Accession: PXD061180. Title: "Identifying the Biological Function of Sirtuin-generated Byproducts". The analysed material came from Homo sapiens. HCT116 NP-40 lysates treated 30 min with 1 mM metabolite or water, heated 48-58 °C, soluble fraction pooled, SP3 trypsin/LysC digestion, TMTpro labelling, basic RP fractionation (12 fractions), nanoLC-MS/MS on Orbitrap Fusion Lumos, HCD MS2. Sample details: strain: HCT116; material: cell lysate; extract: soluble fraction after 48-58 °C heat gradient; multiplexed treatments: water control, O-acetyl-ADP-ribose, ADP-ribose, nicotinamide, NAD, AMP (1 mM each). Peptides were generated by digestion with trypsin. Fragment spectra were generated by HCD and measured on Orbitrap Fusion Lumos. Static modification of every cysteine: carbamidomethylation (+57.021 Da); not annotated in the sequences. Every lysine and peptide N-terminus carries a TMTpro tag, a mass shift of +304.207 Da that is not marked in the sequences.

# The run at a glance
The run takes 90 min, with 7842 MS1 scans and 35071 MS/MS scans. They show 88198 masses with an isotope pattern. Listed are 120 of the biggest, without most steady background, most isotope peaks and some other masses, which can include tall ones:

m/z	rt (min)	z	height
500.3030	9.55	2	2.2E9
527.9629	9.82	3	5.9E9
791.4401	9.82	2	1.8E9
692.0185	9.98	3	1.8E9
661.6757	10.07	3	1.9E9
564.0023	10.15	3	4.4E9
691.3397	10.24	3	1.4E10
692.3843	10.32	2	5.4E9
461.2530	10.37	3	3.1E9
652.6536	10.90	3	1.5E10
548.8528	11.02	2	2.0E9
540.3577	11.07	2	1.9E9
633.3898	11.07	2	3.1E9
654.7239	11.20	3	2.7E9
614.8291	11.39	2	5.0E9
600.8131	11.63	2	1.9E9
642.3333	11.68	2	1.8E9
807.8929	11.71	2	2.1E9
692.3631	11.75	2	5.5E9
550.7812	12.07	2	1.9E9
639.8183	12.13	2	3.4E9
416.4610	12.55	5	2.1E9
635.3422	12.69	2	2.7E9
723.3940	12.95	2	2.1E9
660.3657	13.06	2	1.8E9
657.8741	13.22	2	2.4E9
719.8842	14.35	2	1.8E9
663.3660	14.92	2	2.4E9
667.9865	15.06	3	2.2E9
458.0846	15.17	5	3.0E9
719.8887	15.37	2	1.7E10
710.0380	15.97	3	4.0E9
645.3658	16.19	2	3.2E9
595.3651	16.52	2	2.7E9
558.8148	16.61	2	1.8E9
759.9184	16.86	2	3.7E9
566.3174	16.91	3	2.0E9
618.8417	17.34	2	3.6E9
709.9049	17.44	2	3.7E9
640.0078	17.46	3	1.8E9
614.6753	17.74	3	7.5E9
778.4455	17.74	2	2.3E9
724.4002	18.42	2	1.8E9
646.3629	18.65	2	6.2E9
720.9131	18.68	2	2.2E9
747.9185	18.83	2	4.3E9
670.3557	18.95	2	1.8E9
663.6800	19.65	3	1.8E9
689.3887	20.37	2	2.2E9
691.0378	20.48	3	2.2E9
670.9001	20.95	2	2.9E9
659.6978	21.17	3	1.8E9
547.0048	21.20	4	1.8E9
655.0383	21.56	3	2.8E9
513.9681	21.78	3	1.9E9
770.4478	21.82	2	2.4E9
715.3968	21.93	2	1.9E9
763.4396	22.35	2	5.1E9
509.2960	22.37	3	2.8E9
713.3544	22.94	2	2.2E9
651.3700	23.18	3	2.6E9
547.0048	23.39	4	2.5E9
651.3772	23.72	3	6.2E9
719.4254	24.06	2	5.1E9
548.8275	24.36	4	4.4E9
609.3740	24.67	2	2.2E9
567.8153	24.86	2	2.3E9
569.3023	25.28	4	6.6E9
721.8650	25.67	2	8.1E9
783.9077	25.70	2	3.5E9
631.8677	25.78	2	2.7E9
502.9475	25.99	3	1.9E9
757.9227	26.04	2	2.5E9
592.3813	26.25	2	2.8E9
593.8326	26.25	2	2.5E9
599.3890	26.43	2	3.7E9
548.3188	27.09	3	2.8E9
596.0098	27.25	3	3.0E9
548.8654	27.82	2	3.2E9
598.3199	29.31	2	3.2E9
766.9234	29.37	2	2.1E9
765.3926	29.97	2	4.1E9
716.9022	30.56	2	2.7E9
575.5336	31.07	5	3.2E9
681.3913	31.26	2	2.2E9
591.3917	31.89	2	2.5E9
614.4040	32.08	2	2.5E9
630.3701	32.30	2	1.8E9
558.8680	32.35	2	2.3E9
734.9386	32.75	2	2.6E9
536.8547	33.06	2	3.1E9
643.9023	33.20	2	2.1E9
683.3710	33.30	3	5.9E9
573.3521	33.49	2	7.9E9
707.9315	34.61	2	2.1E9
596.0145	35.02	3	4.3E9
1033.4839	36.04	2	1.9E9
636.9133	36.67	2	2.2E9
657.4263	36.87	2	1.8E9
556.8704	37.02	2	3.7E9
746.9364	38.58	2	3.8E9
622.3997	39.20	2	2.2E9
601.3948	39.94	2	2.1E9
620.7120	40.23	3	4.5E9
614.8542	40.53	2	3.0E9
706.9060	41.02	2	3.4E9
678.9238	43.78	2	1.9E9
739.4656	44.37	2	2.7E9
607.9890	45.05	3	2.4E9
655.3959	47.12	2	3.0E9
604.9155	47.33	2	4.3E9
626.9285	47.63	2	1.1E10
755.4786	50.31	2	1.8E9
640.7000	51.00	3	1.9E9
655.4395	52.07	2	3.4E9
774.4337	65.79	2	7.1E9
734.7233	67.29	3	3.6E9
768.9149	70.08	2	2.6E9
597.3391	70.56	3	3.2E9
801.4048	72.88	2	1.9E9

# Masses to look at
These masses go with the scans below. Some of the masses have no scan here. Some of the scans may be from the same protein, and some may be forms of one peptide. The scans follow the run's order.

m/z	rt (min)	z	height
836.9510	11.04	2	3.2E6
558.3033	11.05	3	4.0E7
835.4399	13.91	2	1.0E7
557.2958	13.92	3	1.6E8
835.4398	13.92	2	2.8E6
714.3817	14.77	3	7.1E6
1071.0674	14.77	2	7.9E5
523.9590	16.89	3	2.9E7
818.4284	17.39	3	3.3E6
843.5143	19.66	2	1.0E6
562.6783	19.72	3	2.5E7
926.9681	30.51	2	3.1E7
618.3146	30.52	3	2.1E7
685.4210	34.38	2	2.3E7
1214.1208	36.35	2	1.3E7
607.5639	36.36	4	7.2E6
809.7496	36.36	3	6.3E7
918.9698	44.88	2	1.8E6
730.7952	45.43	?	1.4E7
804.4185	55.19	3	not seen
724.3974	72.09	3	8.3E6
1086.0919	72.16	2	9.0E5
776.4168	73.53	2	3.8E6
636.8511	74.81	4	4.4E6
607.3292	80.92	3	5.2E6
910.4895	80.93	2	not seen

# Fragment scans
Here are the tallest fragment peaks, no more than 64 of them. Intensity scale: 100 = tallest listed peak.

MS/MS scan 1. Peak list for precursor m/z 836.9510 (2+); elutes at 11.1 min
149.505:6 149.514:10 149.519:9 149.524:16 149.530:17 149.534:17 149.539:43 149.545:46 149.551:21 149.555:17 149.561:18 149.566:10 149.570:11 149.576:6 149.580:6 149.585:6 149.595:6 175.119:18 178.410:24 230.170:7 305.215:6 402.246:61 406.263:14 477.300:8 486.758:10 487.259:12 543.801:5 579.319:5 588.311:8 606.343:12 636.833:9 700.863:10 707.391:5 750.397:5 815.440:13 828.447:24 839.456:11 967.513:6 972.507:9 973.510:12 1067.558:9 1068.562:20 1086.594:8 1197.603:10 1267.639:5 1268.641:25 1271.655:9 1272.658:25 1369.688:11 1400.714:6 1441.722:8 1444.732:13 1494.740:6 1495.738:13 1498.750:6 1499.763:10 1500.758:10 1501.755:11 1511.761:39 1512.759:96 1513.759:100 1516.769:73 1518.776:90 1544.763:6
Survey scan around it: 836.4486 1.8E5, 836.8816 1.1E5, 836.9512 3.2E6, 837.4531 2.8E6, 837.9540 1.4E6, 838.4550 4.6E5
Candidate: TAETQHIADQVR (confidence 99%)
Peak labels: {"y1": 175.119, "whole tag": 305.215, "y3": 402.246, "b1": 406.263, "b2": 477.300, "b6^2+": 486.758, "b6^2+ iso1": 487.259, "y5": 588.311, "b3": 606.343, "b4": 707.391, "b6": 972.507, "y9": 1067.558, "b7-NH3": 1068.562, "y11": 1267.639, "b9": 1271.655}

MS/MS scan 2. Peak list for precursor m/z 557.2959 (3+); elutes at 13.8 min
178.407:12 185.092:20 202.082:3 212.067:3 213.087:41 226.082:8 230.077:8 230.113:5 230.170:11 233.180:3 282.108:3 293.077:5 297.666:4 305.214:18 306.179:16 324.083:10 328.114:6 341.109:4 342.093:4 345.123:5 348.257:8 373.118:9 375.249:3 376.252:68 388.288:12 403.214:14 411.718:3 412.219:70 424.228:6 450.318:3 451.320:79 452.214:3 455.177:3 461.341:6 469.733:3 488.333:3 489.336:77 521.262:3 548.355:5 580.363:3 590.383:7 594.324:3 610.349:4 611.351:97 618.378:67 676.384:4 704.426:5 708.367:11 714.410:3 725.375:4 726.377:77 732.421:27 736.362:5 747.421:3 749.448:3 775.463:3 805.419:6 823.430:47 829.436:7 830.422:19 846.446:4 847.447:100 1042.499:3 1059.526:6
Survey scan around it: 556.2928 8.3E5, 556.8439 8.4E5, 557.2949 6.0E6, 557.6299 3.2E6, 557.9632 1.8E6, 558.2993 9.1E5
Candidate: ALENDPDCK (confidence 99%)
Peak labels: {"int. DP-CO": 185.092, "int. ND-CO": 202.082, "int. DP": 213.087, "int. ND": 230.077, "y2-NH3^2+": 297.666, "whole tag": 305.214, "y2^2+": 306.179, "int. DPD": 328.114, "a1": 348.257, "int. PDC": 373.118, "b1": 376.252, "y4-H2O^2+": 403.214, "y4^2+": 412.219, "y1": 451.320, "a2": 461.341, "y5^2+": 469.733, "b2": 489.336, "a3": 590.383, "y2-NH3": 594.324, "y2": 611.351, "b3": 618.378, "a4": 704.426, "y3-H2O": 708.367, "b4-H2O": 714.410, "y3": 726.377, "b4": 732.421, "y4-H2O": 805.419, "y4": 823.430, "b5-H2O": 829.436, "b5-NH3": 830.422, "b5": 847.447, "b7-NH3": 1042.499, "b7": 1059.526}

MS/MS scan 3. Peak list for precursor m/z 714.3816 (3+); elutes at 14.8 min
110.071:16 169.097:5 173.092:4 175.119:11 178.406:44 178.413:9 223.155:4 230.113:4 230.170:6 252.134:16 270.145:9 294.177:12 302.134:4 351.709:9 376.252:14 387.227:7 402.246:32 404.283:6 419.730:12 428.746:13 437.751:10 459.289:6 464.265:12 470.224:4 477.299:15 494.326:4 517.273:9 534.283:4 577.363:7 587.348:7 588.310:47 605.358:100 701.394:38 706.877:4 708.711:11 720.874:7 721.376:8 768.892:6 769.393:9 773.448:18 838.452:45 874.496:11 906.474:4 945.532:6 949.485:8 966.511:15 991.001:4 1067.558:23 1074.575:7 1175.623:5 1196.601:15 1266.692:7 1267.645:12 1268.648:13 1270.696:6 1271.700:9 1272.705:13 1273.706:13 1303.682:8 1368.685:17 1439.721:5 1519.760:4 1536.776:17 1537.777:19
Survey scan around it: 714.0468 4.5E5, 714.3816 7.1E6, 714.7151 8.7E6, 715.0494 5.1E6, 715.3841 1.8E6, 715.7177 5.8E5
Relative to scan 1, this peptide measures about 468.24 Da heavier. Shared peaks include scan 1's y1, y3, y5, y9 and y11. Moved by the same mass, divided by the ion's charge: scan 1's b1 to 874.496 (b6 here), b2 to 945.532 (b7 here), b3 to 1074.575 (b8 here), b4 to 1175.623 (b9 here), b6^2+ to 720.874 (b11^2+ here).
Candidate: ATQPATAETQHIADQVR (confidence 99%)
Peak labels: {"immonium H": 110.071, "int. PA": 169.097, "int. AT": 173.092, "y1": 175.119, "int. TQ": 230.113, "int. PAT-H2O": 252.134, "int. PAT": 270.145, "int. TAE": 302.134, "b1": 376.252, "y3": 402.246, "y7^2+": 419.730, "b2-H2O": 459.289, "int. PATAE": 470.224, "b2": 477.299, "y4": 517.273, "y9^2+": 534.283, "a3": 577.363, "b3-H2O": 587.348, "y5": 588.310, "b3": 605.358, "y6": 701.394, "prec-NH3^3+": 708.711, "b11^2+": 720.874, "b11^2+ iso1": 721.376, "y14^2+": 768.892, "y14^2+ iso1": 769.393, "b5": 773.448, "y7": 838.452, "b6": 874.496, "b7": 945.532, "y8-NH3": 949.485, "y8": 966.511, "y9": 1067.558, "b8": 1074.575, "b9": 1175.623, "y10": 1196.601, "y11": 1267.645, "y11 iso1": 1268.648, "b10": 1303.682, "y12": 1368.685, "y13": 1439.721, "y14-NH3": 1519.760, "y14": 1536.776, "y14 iso1": 1537.777}

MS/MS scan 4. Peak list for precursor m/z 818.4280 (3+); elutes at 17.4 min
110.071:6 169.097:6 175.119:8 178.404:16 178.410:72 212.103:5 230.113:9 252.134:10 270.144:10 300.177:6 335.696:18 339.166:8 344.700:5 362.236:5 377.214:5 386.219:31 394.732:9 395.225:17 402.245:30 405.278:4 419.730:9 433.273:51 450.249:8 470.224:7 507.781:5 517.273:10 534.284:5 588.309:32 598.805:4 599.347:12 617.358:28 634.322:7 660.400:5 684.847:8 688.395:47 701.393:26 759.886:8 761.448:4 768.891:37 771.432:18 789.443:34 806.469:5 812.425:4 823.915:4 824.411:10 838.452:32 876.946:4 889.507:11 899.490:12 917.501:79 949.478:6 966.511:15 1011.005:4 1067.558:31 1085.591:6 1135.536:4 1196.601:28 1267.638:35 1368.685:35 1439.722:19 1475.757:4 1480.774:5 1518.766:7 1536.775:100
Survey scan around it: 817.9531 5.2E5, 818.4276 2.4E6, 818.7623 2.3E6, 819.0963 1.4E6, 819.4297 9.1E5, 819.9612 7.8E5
Compared with scan 3, the neutral mass is about 312.14 Da heavier. Recurring here: that scan's y9, y9^2+, y10, y11, y12, y13, y14 and y14^2+. Shifted by that mass, divided by the ion's charge: scan 3's b1 to 688.395 (b5 here), b2 to 789.443 (b6 here), b3 to 917.501 (b7 here), b5 to 1085.591 (b9 here), b11^2+ to 876.946 (b15^2+ here).
Candidate: GAPSATQPATAETQHIADQVR (confidence 99%)
Peak labels: {"immonium H": 110.071, "int. AP": 169.097, "y1": 175.119, "int. TQ-H2O": 212.103, "int. TQ": 230.113, "int. PAT-H2O": 252.134, "int. PAT": 270.144, "b1": 362.236, "y3": 402.245, "a2": 405.278, "y7^2+": 419.730, "b2": 433.273, "int. QHIA": 450.249, "int. PATAE": 470.224, "y4": 517.273, "y9^2+": 534.284, "y5": 588.309, "y10^2+": 598.805, "b4-H2O": 599.347, "b4": 617.358, "y11^2+": 634.322, "a5": 660.400, "y12^2+": 684.847, "b5": 688.395, "y6": 701.393, "y14-H2O^2+": 759.886, "a6": 761.448, "y14^2+": 768.891, "b6-H2O": 771.432, "b6": 789.443, "prec-H2O^3+": 812.425, "y15-H2O^2+": 823.915, "y15-NH3^2+": 824.411, "y7": 838.452, "b15^2+": 876.946, "a7": 889.507, "b7-H2O": 899.490, "b7": 917.501, "y8-NH3": 949.478, "y8": 966.511, "y19^2+": 1011.005, "y9": 1067.558, "b9": 1085.591, "y10": 1196.601, "y11": 1267.638, "y12": 1368.685, "y13": 1439.722, "y14-H2O": 1518.766, "y14": 1536.775}

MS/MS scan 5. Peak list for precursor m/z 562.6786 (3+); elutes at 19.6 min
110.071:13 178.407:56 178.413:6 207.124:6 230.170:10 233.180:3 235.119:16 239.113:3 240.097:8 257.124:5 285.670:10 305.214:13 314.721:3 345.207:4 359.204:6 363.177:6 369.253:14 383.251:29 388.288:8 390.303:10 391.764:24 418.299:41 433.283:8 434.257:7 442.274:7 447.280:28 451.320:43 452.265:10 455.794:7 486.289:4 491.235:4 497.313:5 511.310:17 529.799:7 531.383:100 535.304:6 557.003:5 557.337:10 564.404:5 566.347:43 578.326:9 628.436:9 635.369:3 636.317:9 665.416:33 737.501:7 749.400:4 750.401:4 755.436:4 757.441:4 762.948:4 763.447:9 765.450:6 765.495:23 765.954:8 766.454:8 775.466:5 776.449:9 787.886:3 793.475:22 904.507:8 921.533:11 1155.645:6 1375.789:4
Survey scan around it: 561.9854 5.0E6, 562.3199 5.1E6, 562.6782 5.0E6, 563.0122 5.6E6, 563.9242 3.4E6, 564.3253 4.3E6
Candidate: ILPHQQVDK (confidence 99%)
Peak labels: {"immonium H": 110.071, "int. PH-CO": 207.124, "int. PH": 235.119, "int. QQ": 257.124, "whole tag": 305.214, "int. PHQ": 363.177, "b4^2+": 383.251, "a1": 390.303, "b1": 418.299, "b5^2+": 447.280, "y1": 451.320, "y5-H2O^2+": 452.265, "int. PHQQ": 491.235, "b6^2+": 511.310, "y6^2+": 529.799, "b2": 531.383, "prec-NH3^3+": 557.003, "prec-NH3^3+ iso1": 557.337, "y2": 566.347, "y7^2+": 578.326, "b3": 628.436, "y3": 665.416, "a4": 737.501, "b4": 765.495, "y4-H2O": 775.466, "y4-NH3": 776.449, "y4": 793.475, "y5-NH3": 904.507, "y5": 921.533, "y7": 1155.645}

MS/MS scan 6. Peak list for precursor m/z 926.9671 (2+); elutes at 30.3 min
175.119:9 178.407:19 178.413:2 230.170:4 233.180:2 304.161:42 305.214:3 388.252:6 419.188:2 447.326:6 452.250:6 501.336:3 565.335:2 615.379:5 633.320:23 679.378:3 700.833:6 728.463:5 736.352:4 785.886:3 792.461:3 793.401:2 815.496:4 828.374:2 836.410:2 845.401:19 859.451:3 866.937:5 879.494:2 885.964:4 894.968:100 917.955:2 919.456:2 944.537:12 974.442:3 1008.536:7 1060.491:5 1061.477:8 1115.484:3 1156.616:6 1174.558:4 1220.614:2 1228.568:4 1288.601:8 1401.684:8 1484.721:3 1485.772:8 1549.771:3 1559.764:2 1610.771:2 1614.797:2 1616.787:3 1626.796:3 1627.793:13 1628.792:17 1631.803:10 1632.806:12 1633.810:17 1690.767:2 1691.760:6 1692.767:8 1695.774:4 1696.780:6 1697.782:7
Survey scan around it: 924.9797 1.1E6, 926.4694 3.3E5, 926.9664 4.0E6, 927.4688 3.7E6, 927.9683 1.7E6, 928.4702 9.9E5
Candidate: M[+15.9949]INLSEPDTIDER (confidence 99%)
Peak labels: {"y1": 175.119, "y2": 304.161, "whole tag": 305.214, "y3": 419.188, "b1": 452.250, "b2-CH4SO": 501.336, "b2": 565.335, "b3-CH4SO": 615.379, "y5": 633.320, "b3": 679.378, "b4-CH4SO": 728.463, "b4": 792.461, "b5-CH4SO": 815.496, "y7-NH3": 828.374, "y7": 845.401, "b5": 879.494, "prec-CH4SO^2+": 894.968, "prec-H2O^2+": 917.955, "b6-CH4SO": 944.537, "y8": 974.442, "b6": 1008.536, "y9": 1061.477, "b8-CH4SO": 1156.616, "y10": 1174.558, "b8": 1220.614, "y11": 1288.601, "y12": 1401.684, "b11-CH4SO": 1485.772, "b11": 1549.771}

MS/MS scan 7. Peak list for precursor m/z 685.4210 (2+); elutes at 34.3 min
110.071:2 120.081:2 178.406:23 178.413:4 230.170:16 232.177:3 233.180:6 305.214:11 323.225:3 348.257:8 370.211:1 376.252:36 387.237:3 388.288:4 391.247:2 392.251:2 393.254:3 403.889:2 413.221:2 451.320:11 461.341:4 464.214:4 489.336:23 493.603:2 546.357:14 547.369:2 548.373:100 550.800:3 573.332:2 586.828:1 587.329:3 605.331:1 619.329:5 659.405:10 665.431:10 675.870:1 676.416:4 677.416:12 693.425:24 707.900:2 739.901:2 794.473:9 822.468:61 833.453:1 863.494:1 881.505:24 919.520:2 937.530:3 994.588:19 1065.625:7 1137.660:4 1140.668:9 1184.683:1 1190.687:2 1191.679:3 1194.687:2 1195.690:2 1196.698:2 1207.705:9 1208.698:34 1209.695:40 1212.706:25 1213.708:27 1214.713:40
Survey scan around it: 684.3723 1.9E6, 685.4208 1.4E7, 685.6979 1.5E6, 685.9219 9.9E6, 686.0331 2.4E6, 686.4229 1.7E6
Candidate: ALGFEPK (confidence 99%)
Peak labels: {"immonium F": 120.081, "whole tag": 305.214, "a1": 348.257, "b1": 376.252, "y1": 451.320, "a2": 461.341, "b2": 489.336, "b3": 546.357, "y2": 548.373, "y3-H2O": 659.405, "a4": 665.431, "prec-H2O^2+": 676.416, "y3": 677.416, "b4": 693.425, "a5": 794.473, "b5": 822.468, "y5-H2O": 863.494, "y5": 881.505, "b6": 919.520, "y6": 994.588}

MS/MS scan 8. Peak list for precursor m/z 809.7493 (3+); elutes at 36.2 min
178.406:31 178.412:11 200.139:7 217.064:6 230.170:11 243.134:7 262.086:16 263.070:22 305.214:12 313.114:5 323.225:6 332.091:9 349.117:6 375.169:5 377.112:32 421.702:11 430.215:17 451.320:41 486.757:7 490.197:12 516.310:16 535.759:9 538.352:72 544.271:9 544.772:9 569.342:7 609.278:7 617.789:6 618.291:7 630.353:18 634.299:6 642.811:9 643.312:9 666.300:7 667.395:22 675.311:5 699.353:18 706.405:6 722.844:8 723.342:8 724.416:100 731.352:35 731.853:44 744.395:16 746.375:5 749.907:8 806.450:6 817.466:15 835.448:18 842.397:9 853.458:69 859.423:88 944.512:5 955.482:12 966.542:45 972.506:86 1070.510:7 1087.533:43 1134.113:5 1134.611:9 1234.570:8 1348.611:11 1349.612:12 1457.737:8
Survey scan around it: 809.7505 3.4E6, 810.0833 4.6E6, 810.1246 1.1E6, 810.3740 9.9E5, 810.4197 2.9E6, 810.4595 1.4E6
Candidate: PNNNDIDM[+15.9949]NLLEGESK (confidence 99%)
Peak labels: {"int. LE": 243.134, "int. M[+15.9949]N": 262.086, "int. DM[+15.9949]": 263.070, "whole tag": 305.214, "int. M[+15.9949]NL": 375.169, "int. DM[+15.9949]N": 377.112, "y1": 451.320, "int. IDM[+15.9949]N": 490.197, "b2": 516.310, "y2": 538.352, "b3": 630.353, "y3": 667.395, "y4-H2O": 706.405, "y4": 724.416, "b4": 744.395, "y5-H2O": 835.448, "b5-NH3": 842.397, "y5": 853.458, "b5": 859.423, "a6": 944.512, "b6-NH3": 955.482, "y6": 966.542, "b6": 972.506, "b7-NH3": 1070.510, "b7": 1087.533, "b8": 1234.570, "b9": 1348.611, "b9 iso1": 1349.612}

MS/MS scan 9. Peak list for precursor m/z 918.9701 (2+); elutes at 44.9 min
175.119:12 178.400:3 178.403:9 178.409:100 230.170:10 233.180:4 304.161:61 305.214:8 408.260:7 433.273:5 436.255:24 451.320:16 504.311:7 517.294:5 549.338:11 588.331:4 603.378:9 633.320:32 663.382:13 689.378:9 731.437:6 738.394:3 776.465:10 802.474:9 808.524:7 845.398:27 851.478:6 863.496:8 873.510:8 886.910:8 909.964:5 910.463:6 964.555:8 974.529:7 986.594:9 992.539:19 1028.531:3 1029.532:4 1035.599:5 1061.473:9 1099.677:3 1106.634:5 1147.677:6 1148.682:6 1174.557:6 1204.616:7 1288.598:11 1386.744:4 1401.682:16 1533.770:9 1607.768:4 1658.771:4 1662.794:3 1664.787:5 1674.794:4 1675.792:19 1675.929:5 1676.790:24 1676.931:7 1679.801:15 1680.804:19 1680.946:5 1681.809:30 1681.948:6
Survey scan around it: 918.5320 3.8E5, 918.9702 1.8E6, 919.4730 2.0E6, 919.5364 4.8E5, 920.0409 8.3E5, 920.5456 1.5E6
Relative to scan 6, the neutral mass is about 15.99 Da lighter. The peaks in common include that scan's y1, y2, y5, y7, y9, y10, y11 and y12. Shifted by that mass: scan 6's b1 to 436.255, b2 to 549.338, b3 to 663.382, b4 to 776.465, b5 to 863.496.
Candidate: MINLSEPDTIDER (confidence 99%)
Peak labels: {"y1": 175.119, "y2": 304.161, "whole tag": 305.214, "a1": 408.260, "b1": 436.255, "b2": 549.338, "y5": 633.320, "b3": 663.382, "b4": 776.465, "y7": 845.398, "b5": 863.496, "prec-H2O^2+": 909.964, "prec-NH3^2+": 910.463, "b6-H2O": 974.529, "b6": 992.539, "y9": 1061.473, "y10": 1174.557, "b8": 1204.616, "y11": 1288.598, "y12": 1401.682, "b11": 1533.770}

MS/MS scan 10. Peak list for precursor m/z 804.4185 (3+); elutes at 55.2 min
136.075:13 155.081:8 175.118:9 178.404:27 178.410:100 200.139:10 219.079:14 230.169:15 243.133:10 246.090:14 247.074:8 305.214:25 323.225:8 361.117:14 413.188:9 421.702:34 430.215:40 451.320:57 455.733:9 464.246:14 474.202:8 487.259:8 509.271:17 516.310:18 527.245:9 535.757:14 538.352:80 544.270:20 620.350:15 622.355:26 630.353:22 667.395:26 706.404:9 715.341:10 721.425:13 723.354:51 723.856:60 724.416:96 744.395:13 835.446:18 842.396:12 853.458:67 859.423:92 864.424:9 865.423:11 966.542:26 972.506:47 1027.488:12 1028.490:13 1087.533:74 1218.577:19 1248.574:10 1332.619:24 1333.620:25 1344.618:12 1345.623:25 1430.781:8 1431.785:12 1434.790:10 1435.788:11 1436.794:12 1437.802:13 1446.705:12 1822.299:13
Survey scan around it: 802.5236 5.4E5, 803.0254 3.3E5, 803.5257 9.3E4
Relative to scan 8, this peptide measures about 15.99 Da lighter. Recurring here: scan 8's b6, b7, y1, y2, y3, y4, y5 and y6. Moved by the same mass: that scan's b8 to 1218.577, b9 to 1332.619.
Candidate: PNNNDIDMNLLEGESK (confidence 99%)
Peak labels: {"int. DM-CO": 219.079, "int. LE": 243.133, "int. MN": 246.090, "int. DM": 247.074, "whole tag": 305.214, "int. DMN": 361.117, "y1": 451.320, "int. IDMN": 474.202, "b2": 516.310, "y2": 538.352, "b3": 630.353, "y3": 667.395, "y4-H2O": 706.404, "y4": 724.416, "b4": 744.395, "y5-H2O": 835.446, "b5-NH3": 842.396, "y5": 853.458, "b5": 859.423, "y6": 966.542, "b6": 972.506, "b7": 1087.533, "b8": 1218.577, "b9": 1332.619, "b9 iso1": 1333.620}

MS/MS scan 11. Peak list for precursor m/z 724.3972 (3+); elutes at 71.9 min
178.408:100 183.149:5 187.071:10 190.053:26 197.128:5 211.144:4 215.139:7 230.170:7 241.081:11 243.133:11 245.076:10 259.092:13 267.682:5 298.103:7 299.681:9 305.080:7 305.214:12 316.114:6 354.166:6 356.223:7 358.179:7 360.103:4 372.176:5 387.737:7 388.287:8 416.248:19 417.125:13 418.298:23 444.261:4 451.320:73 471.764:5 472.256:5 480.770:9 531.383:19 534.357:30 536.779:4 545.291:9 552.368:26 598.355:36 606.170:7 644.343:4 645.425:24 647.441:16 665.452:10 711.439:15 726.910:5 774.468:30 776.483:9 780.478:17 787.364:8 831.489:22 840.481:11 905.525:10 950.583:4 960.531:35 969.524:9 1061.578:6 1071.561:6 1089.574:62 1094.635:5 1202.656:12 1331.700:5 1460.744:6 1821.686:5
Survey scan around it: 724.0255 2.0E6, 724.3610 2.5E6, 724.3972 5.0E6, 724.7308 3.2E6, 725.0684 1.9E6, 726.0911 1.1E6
Candidate: LLNEGEELEELM[+15.9949]K (confidence 99%)
Peak labels: {"int. EG": 187.071, "int. EL-CO": 215.139, "int. EE-H2O": 241.081, "int. EL": 243.133, "int. EE": 259.092, "y2-CH4SO^2+": 267.682, "int. EGE-H2O": 298.103, "y2^2+": 299.681, "whole tag": 305.214, "int. EGE": 316.114, "int. EEL-H2O": 354.166, "y3^2+": 356.223, "int. EEL": 372.176, "b1": 418.298, "y1": 451.320, "b2": 531.383, "y2-CH4SO": 534.357, "y2": 598.355, "b3": 645.425, "y3-CH4SO": 647.441, "y3": 711.439, "b4": 774.468, "y4-CH4SO": 776.483, "b5": 831.489, "y4": 840.481, "y5-CH4SO": 905.525, "b6": 960.531, "y5": 969.524, "a7": 1061.578, "b7-H2O": 1071.561, "b7": 1089.574, "b8": 1202.656, "b9": 1331.700, "b10": 1460.744}

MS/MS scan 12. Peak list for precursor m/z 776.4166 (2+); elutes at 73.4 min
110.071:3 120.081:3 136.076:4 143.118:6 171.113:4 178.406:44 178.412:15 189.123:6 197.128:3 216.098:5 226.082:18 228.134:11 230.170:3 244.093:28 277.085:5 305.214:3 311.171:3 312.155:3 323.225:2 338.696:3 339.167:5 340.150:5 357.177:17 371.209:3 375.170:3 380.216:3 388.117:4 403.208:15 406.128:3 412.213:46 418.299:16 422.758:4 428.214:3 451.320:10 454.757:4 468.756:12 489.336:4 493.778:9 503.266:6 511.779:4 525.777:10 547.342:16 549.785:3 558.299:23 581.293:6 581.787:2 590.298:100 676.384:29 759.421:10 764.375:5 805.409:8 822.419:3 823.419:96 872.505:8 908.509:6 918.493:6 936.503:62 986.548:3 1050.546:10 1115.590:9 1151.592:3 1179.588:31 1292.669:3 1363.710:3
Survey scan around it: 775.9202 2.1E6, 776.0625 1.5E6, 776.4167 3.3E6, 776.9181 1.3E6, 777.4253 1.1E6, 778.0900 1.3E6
Candidate: LEEM[+15.9949]INELAVA (confidence 99%)
Peak labels: {"y2-H2O": 171.113, "y2": 189.123, "whole tag": 305.214, "int. INE-H2O": 339.167, "int. INE": 357.177, "int. M[+15.9949]IN": 375.170, "int. EEM[+15.9949]-H2O": 388.117, "int. EEM[+15.9949]": 406.128, "b1": 418.299, "int. NELA": 428.214, "b2": 547.342, "b3": 676.384, "b4-CH4SO": 759.421, "b4-H2O": 805.409, "b4": 823.419, "b5-CH4SO": 872.505, "a5": 908.509, "b5-H2O": 918.493, "b5": 936.503, "b6-CH4SO": 986.548, "b6": 1050.546, "b7-CH4SO": 1115.590, "a7": 1151.592, "b7": 1179.588, "b8": 1292.669, "b9": 1363.710}

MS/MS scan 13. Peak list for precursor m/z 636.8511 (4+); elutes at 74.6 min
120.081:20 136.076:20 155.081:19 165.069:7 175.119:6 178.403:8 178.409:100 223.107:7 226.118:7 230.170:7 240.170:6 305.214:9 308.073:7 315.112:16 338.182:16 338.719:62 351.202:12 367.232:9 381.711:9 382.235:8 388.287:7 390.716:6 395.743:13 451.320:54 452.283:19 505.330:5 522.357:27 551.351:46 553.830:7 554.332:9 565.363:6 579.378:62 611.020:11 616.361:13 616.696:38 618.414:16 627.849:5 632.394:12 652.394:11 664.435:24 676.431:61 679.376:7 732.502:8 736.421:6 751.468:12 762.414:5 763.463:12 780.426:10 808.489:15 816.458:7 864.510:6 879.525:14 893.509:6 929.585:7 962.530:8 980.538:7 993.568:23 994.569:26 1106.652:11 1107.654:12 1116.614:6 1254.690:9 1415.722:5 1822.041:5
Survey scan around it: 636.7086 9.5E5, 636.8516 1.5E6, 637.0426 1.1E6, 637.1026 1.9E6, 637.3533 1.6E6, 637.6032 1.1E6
Candidate: FVLSGANIM[+15.9949]CPGLTSPGAK (confidence 99%)
Peak labels: {"immonium F": 120.081, "int. PG": 155.081, "int. PGA": 226.118, "whole tag": 305.214, "int. M[+15.9949]C": 308.073, "int. CPG": 315.112, "y4^2+": 338.719, "y5^2+": 382.235, "y1": 451.320, "b1": 452.283, "y2-NH3": 505.330, "y2": 522.357, "b2": 551.351, "y3": 579.378, "b3": 664.435, "y4": 676.431, "b4": 751.468, "y5": 763.463, "b5": 808.489, "y6": 864.510, "b6": 879.525, "b7": 993.568, "b7 iso1": 994.569, "b8": 1106.652, "b8 iso1": 1107.654}

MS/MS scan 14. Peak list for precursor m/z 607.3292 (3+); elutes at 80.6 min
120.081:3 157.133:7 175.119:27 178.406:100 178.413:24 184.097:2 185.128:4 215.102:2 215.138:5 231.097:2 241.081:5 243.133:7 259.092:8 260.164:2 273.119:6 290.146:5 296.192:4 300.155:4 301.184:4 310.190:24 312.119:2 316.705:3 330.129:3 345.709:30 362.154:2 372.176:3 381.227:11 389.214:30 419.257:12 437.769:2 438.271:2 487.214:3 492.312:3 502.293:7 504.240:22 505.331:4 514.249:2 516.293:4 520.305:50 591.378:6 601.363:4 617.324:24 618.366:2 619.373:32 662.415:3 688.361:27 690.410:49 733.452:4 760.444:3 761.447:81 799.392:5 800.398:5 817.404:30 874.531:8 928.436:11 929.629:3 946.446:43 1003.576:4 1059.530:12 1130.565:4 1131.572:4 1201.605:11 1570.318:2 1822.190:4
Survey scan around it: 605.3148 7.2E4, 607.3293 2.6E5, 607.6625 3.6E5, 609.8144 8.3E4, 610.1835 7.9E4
Candidate: NTVAAIEEALDVDR (confidence 99%)
Peak labels: {"int. AI-CO": 157.133, "y1": 175.119, "int. AI": 185.128, "int. DV": 215.102, "int. IE-CO": 215.138, "int. EE-CO": 231.097, "int. EE-H2O": 241.081, "int. IE": 243.133, "int. EE": 259.092, "y2-NH3": 273.119, "y2": 290.146, "int. ALD": 300.155, "int. EEA-H2O": 312.119, "int. EEA": 330.129, "int. IEE": 372.176, "y3": 389.214, "b1": 419.257, "y4-NH3": 487.214, "a2": 492.312, "b2-H2O": 502.293, "y4": 504.240, "b2": 520.305, "a3": 591.378, "b3-H2O": 601.363, "y5": 617.324, "b3": 619.373, "a4": 662.415, "y6": 688.361, "b4": 690.410, "a5": 733.452, "b5": 761.447, "y7-H2O": 799.392, "y7-H2O iso1": 800.398, "y7": 817.404, "b6": 874.531, "y8-H2O": 928.436, "y8": 946.446, "b7": 1003.576, "y9": 1059.530, "y10": 1130.565, "y10 iso1": 1131.572, "y11": 1201.605}

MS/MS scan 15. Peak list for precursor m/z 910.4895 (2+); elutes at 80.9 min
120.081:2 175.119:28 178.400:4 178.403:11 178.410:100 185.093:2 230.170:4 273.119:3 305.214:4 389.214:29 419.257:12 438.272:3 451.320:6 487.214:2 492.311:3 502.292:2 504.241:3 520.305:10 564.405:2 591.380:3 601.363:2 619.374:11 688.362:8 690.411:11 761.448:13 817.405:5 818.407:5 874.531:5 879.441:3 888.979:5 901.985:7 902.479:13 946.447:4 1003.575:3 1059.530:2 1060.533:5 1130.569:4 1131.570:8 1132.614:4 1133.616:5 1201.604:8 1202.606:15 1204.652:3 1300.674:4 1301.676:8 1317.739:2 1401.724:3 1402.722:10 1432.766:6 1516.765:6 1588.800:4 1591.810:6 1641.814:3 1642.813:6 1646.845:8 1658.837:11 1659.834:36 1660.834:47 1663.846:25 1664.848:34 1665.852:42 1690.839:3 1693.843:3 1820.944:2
Same neutral mass as scan 14, in a different charge state and at about the same time. The peaks in common include that scan's y3, y4, y6, y7, y8, y9, y10 and y11.
Candidate: NTVAAIEEALDVDR (confidence 99%)
Peak labels: {"y1": 175.119, "y2-NH3": 273.119, "whole tag": 305.214, "y3": 389.214, "b1": 419.257, "y4-NH3": 487.214, "a2": 492.311, "b2-H2O": 502.292, "y4": 504.241, "b2": 520.305, "a3": 591.380, "b3-H2O": 601.363, "b3": 619.374, "y6": 688.362, "b4": 690.411, "b5": 761.448, "y7": 817.405, "y7 iso1": 818.407, "b6": 874.531, "y8": 946.447, "b7": 1003.575, "y9": 1059.530, "y10": 1130.569, "b8": 1132.614, "b8 iso1": 1133.616, "y11": 1201.604, "y12": 1300.674, "y13": 1401.724}

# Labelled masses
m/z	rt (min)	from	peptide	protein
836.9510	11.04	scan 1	TAETQHIADQVR	CSTB
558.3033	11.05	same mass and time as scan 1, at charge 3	TAETQHIADQVR	CSTB
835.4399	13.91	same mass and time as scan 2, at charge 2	ALENDPDCK	PLS1
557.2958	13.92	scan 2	ALENDPDCK	PLS1
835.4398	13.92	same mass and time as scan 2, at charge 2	ALENDPDCK	PLS1
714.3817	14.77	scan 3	ATQPATAETQHIADQVR	CSTB
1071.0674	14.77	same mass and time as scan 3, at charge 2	ATQPATAETQHIADQVR	CSTB
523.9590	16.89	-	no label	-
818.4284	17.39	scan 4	GAPSATQPATAETQHIADQVR	CSTB
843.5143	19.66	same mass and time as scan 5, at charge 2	ILPHQQVDK	MCTS1 (or a close relative)
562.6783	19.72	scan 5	ILPHQQVDK	MCTS1 (or a close relative)
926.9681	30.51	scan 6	M[+15.9949]INLSEPDTIDER	PLS1
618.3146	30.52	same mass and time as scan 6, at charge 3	M[+15.9949]INLSEPDTIDER	PLS1
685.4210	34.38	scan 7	ALGFEPK	CETN2
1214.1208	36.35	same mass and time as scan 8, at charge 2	PNNNDIDM[+15.9949]NLLEGESK	PLS1
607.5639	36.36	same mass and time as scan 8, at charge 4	PNNNDIDM[+15.9949]NLLEGESK	PLS1
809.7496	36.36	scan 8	PNNNDIDM[+15.9949]NLLEGESK	PLS1
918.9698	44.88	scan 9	MINLSEPDTIDER	PLS1
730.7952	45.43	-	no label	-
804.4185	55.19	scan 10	PNNNDIDMNLLEGESK	PLS1
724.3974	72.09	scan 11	LLNEGEELEELM[+15.9949]K	PLS1
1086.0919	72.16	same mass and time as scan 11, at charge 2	LLNEGEELEELM[+15.9949]K	PLS1
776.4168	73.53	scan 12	LEEM[+15.9949]INELAVA	TMED2
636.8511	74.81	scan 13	FVLSGANIM[+15.9949]CPGLTSPGAK	MCTS1 (or a close relative)
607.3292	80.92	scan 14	NTVAAIEEALDVDR	ASAP2
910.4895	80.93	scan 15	NTVAAIEEALDVDR	ASAP2

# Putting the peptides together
- Scans 1, 3 and 4: 3 peptides of Cystatin-B (CSTB, P04080). These scans cover residues 4-24 of its 98 residues.
- Scans 2, 6, 8, 9, 10 and 11: 4 peptides of Plastin-1 (PLS1, Q14651). These scans cover residues 135-143, 168-180, 253-265 and 381-396 of its 629 residues.
- Scans 5 and 13: 2 peptides of Malignant T-cell-amplified sequence 1 (MCTS1, Q9ULC4). These scans cover residues 91-99 and 104-122 of its 181 residues. Each could also come from a close relative.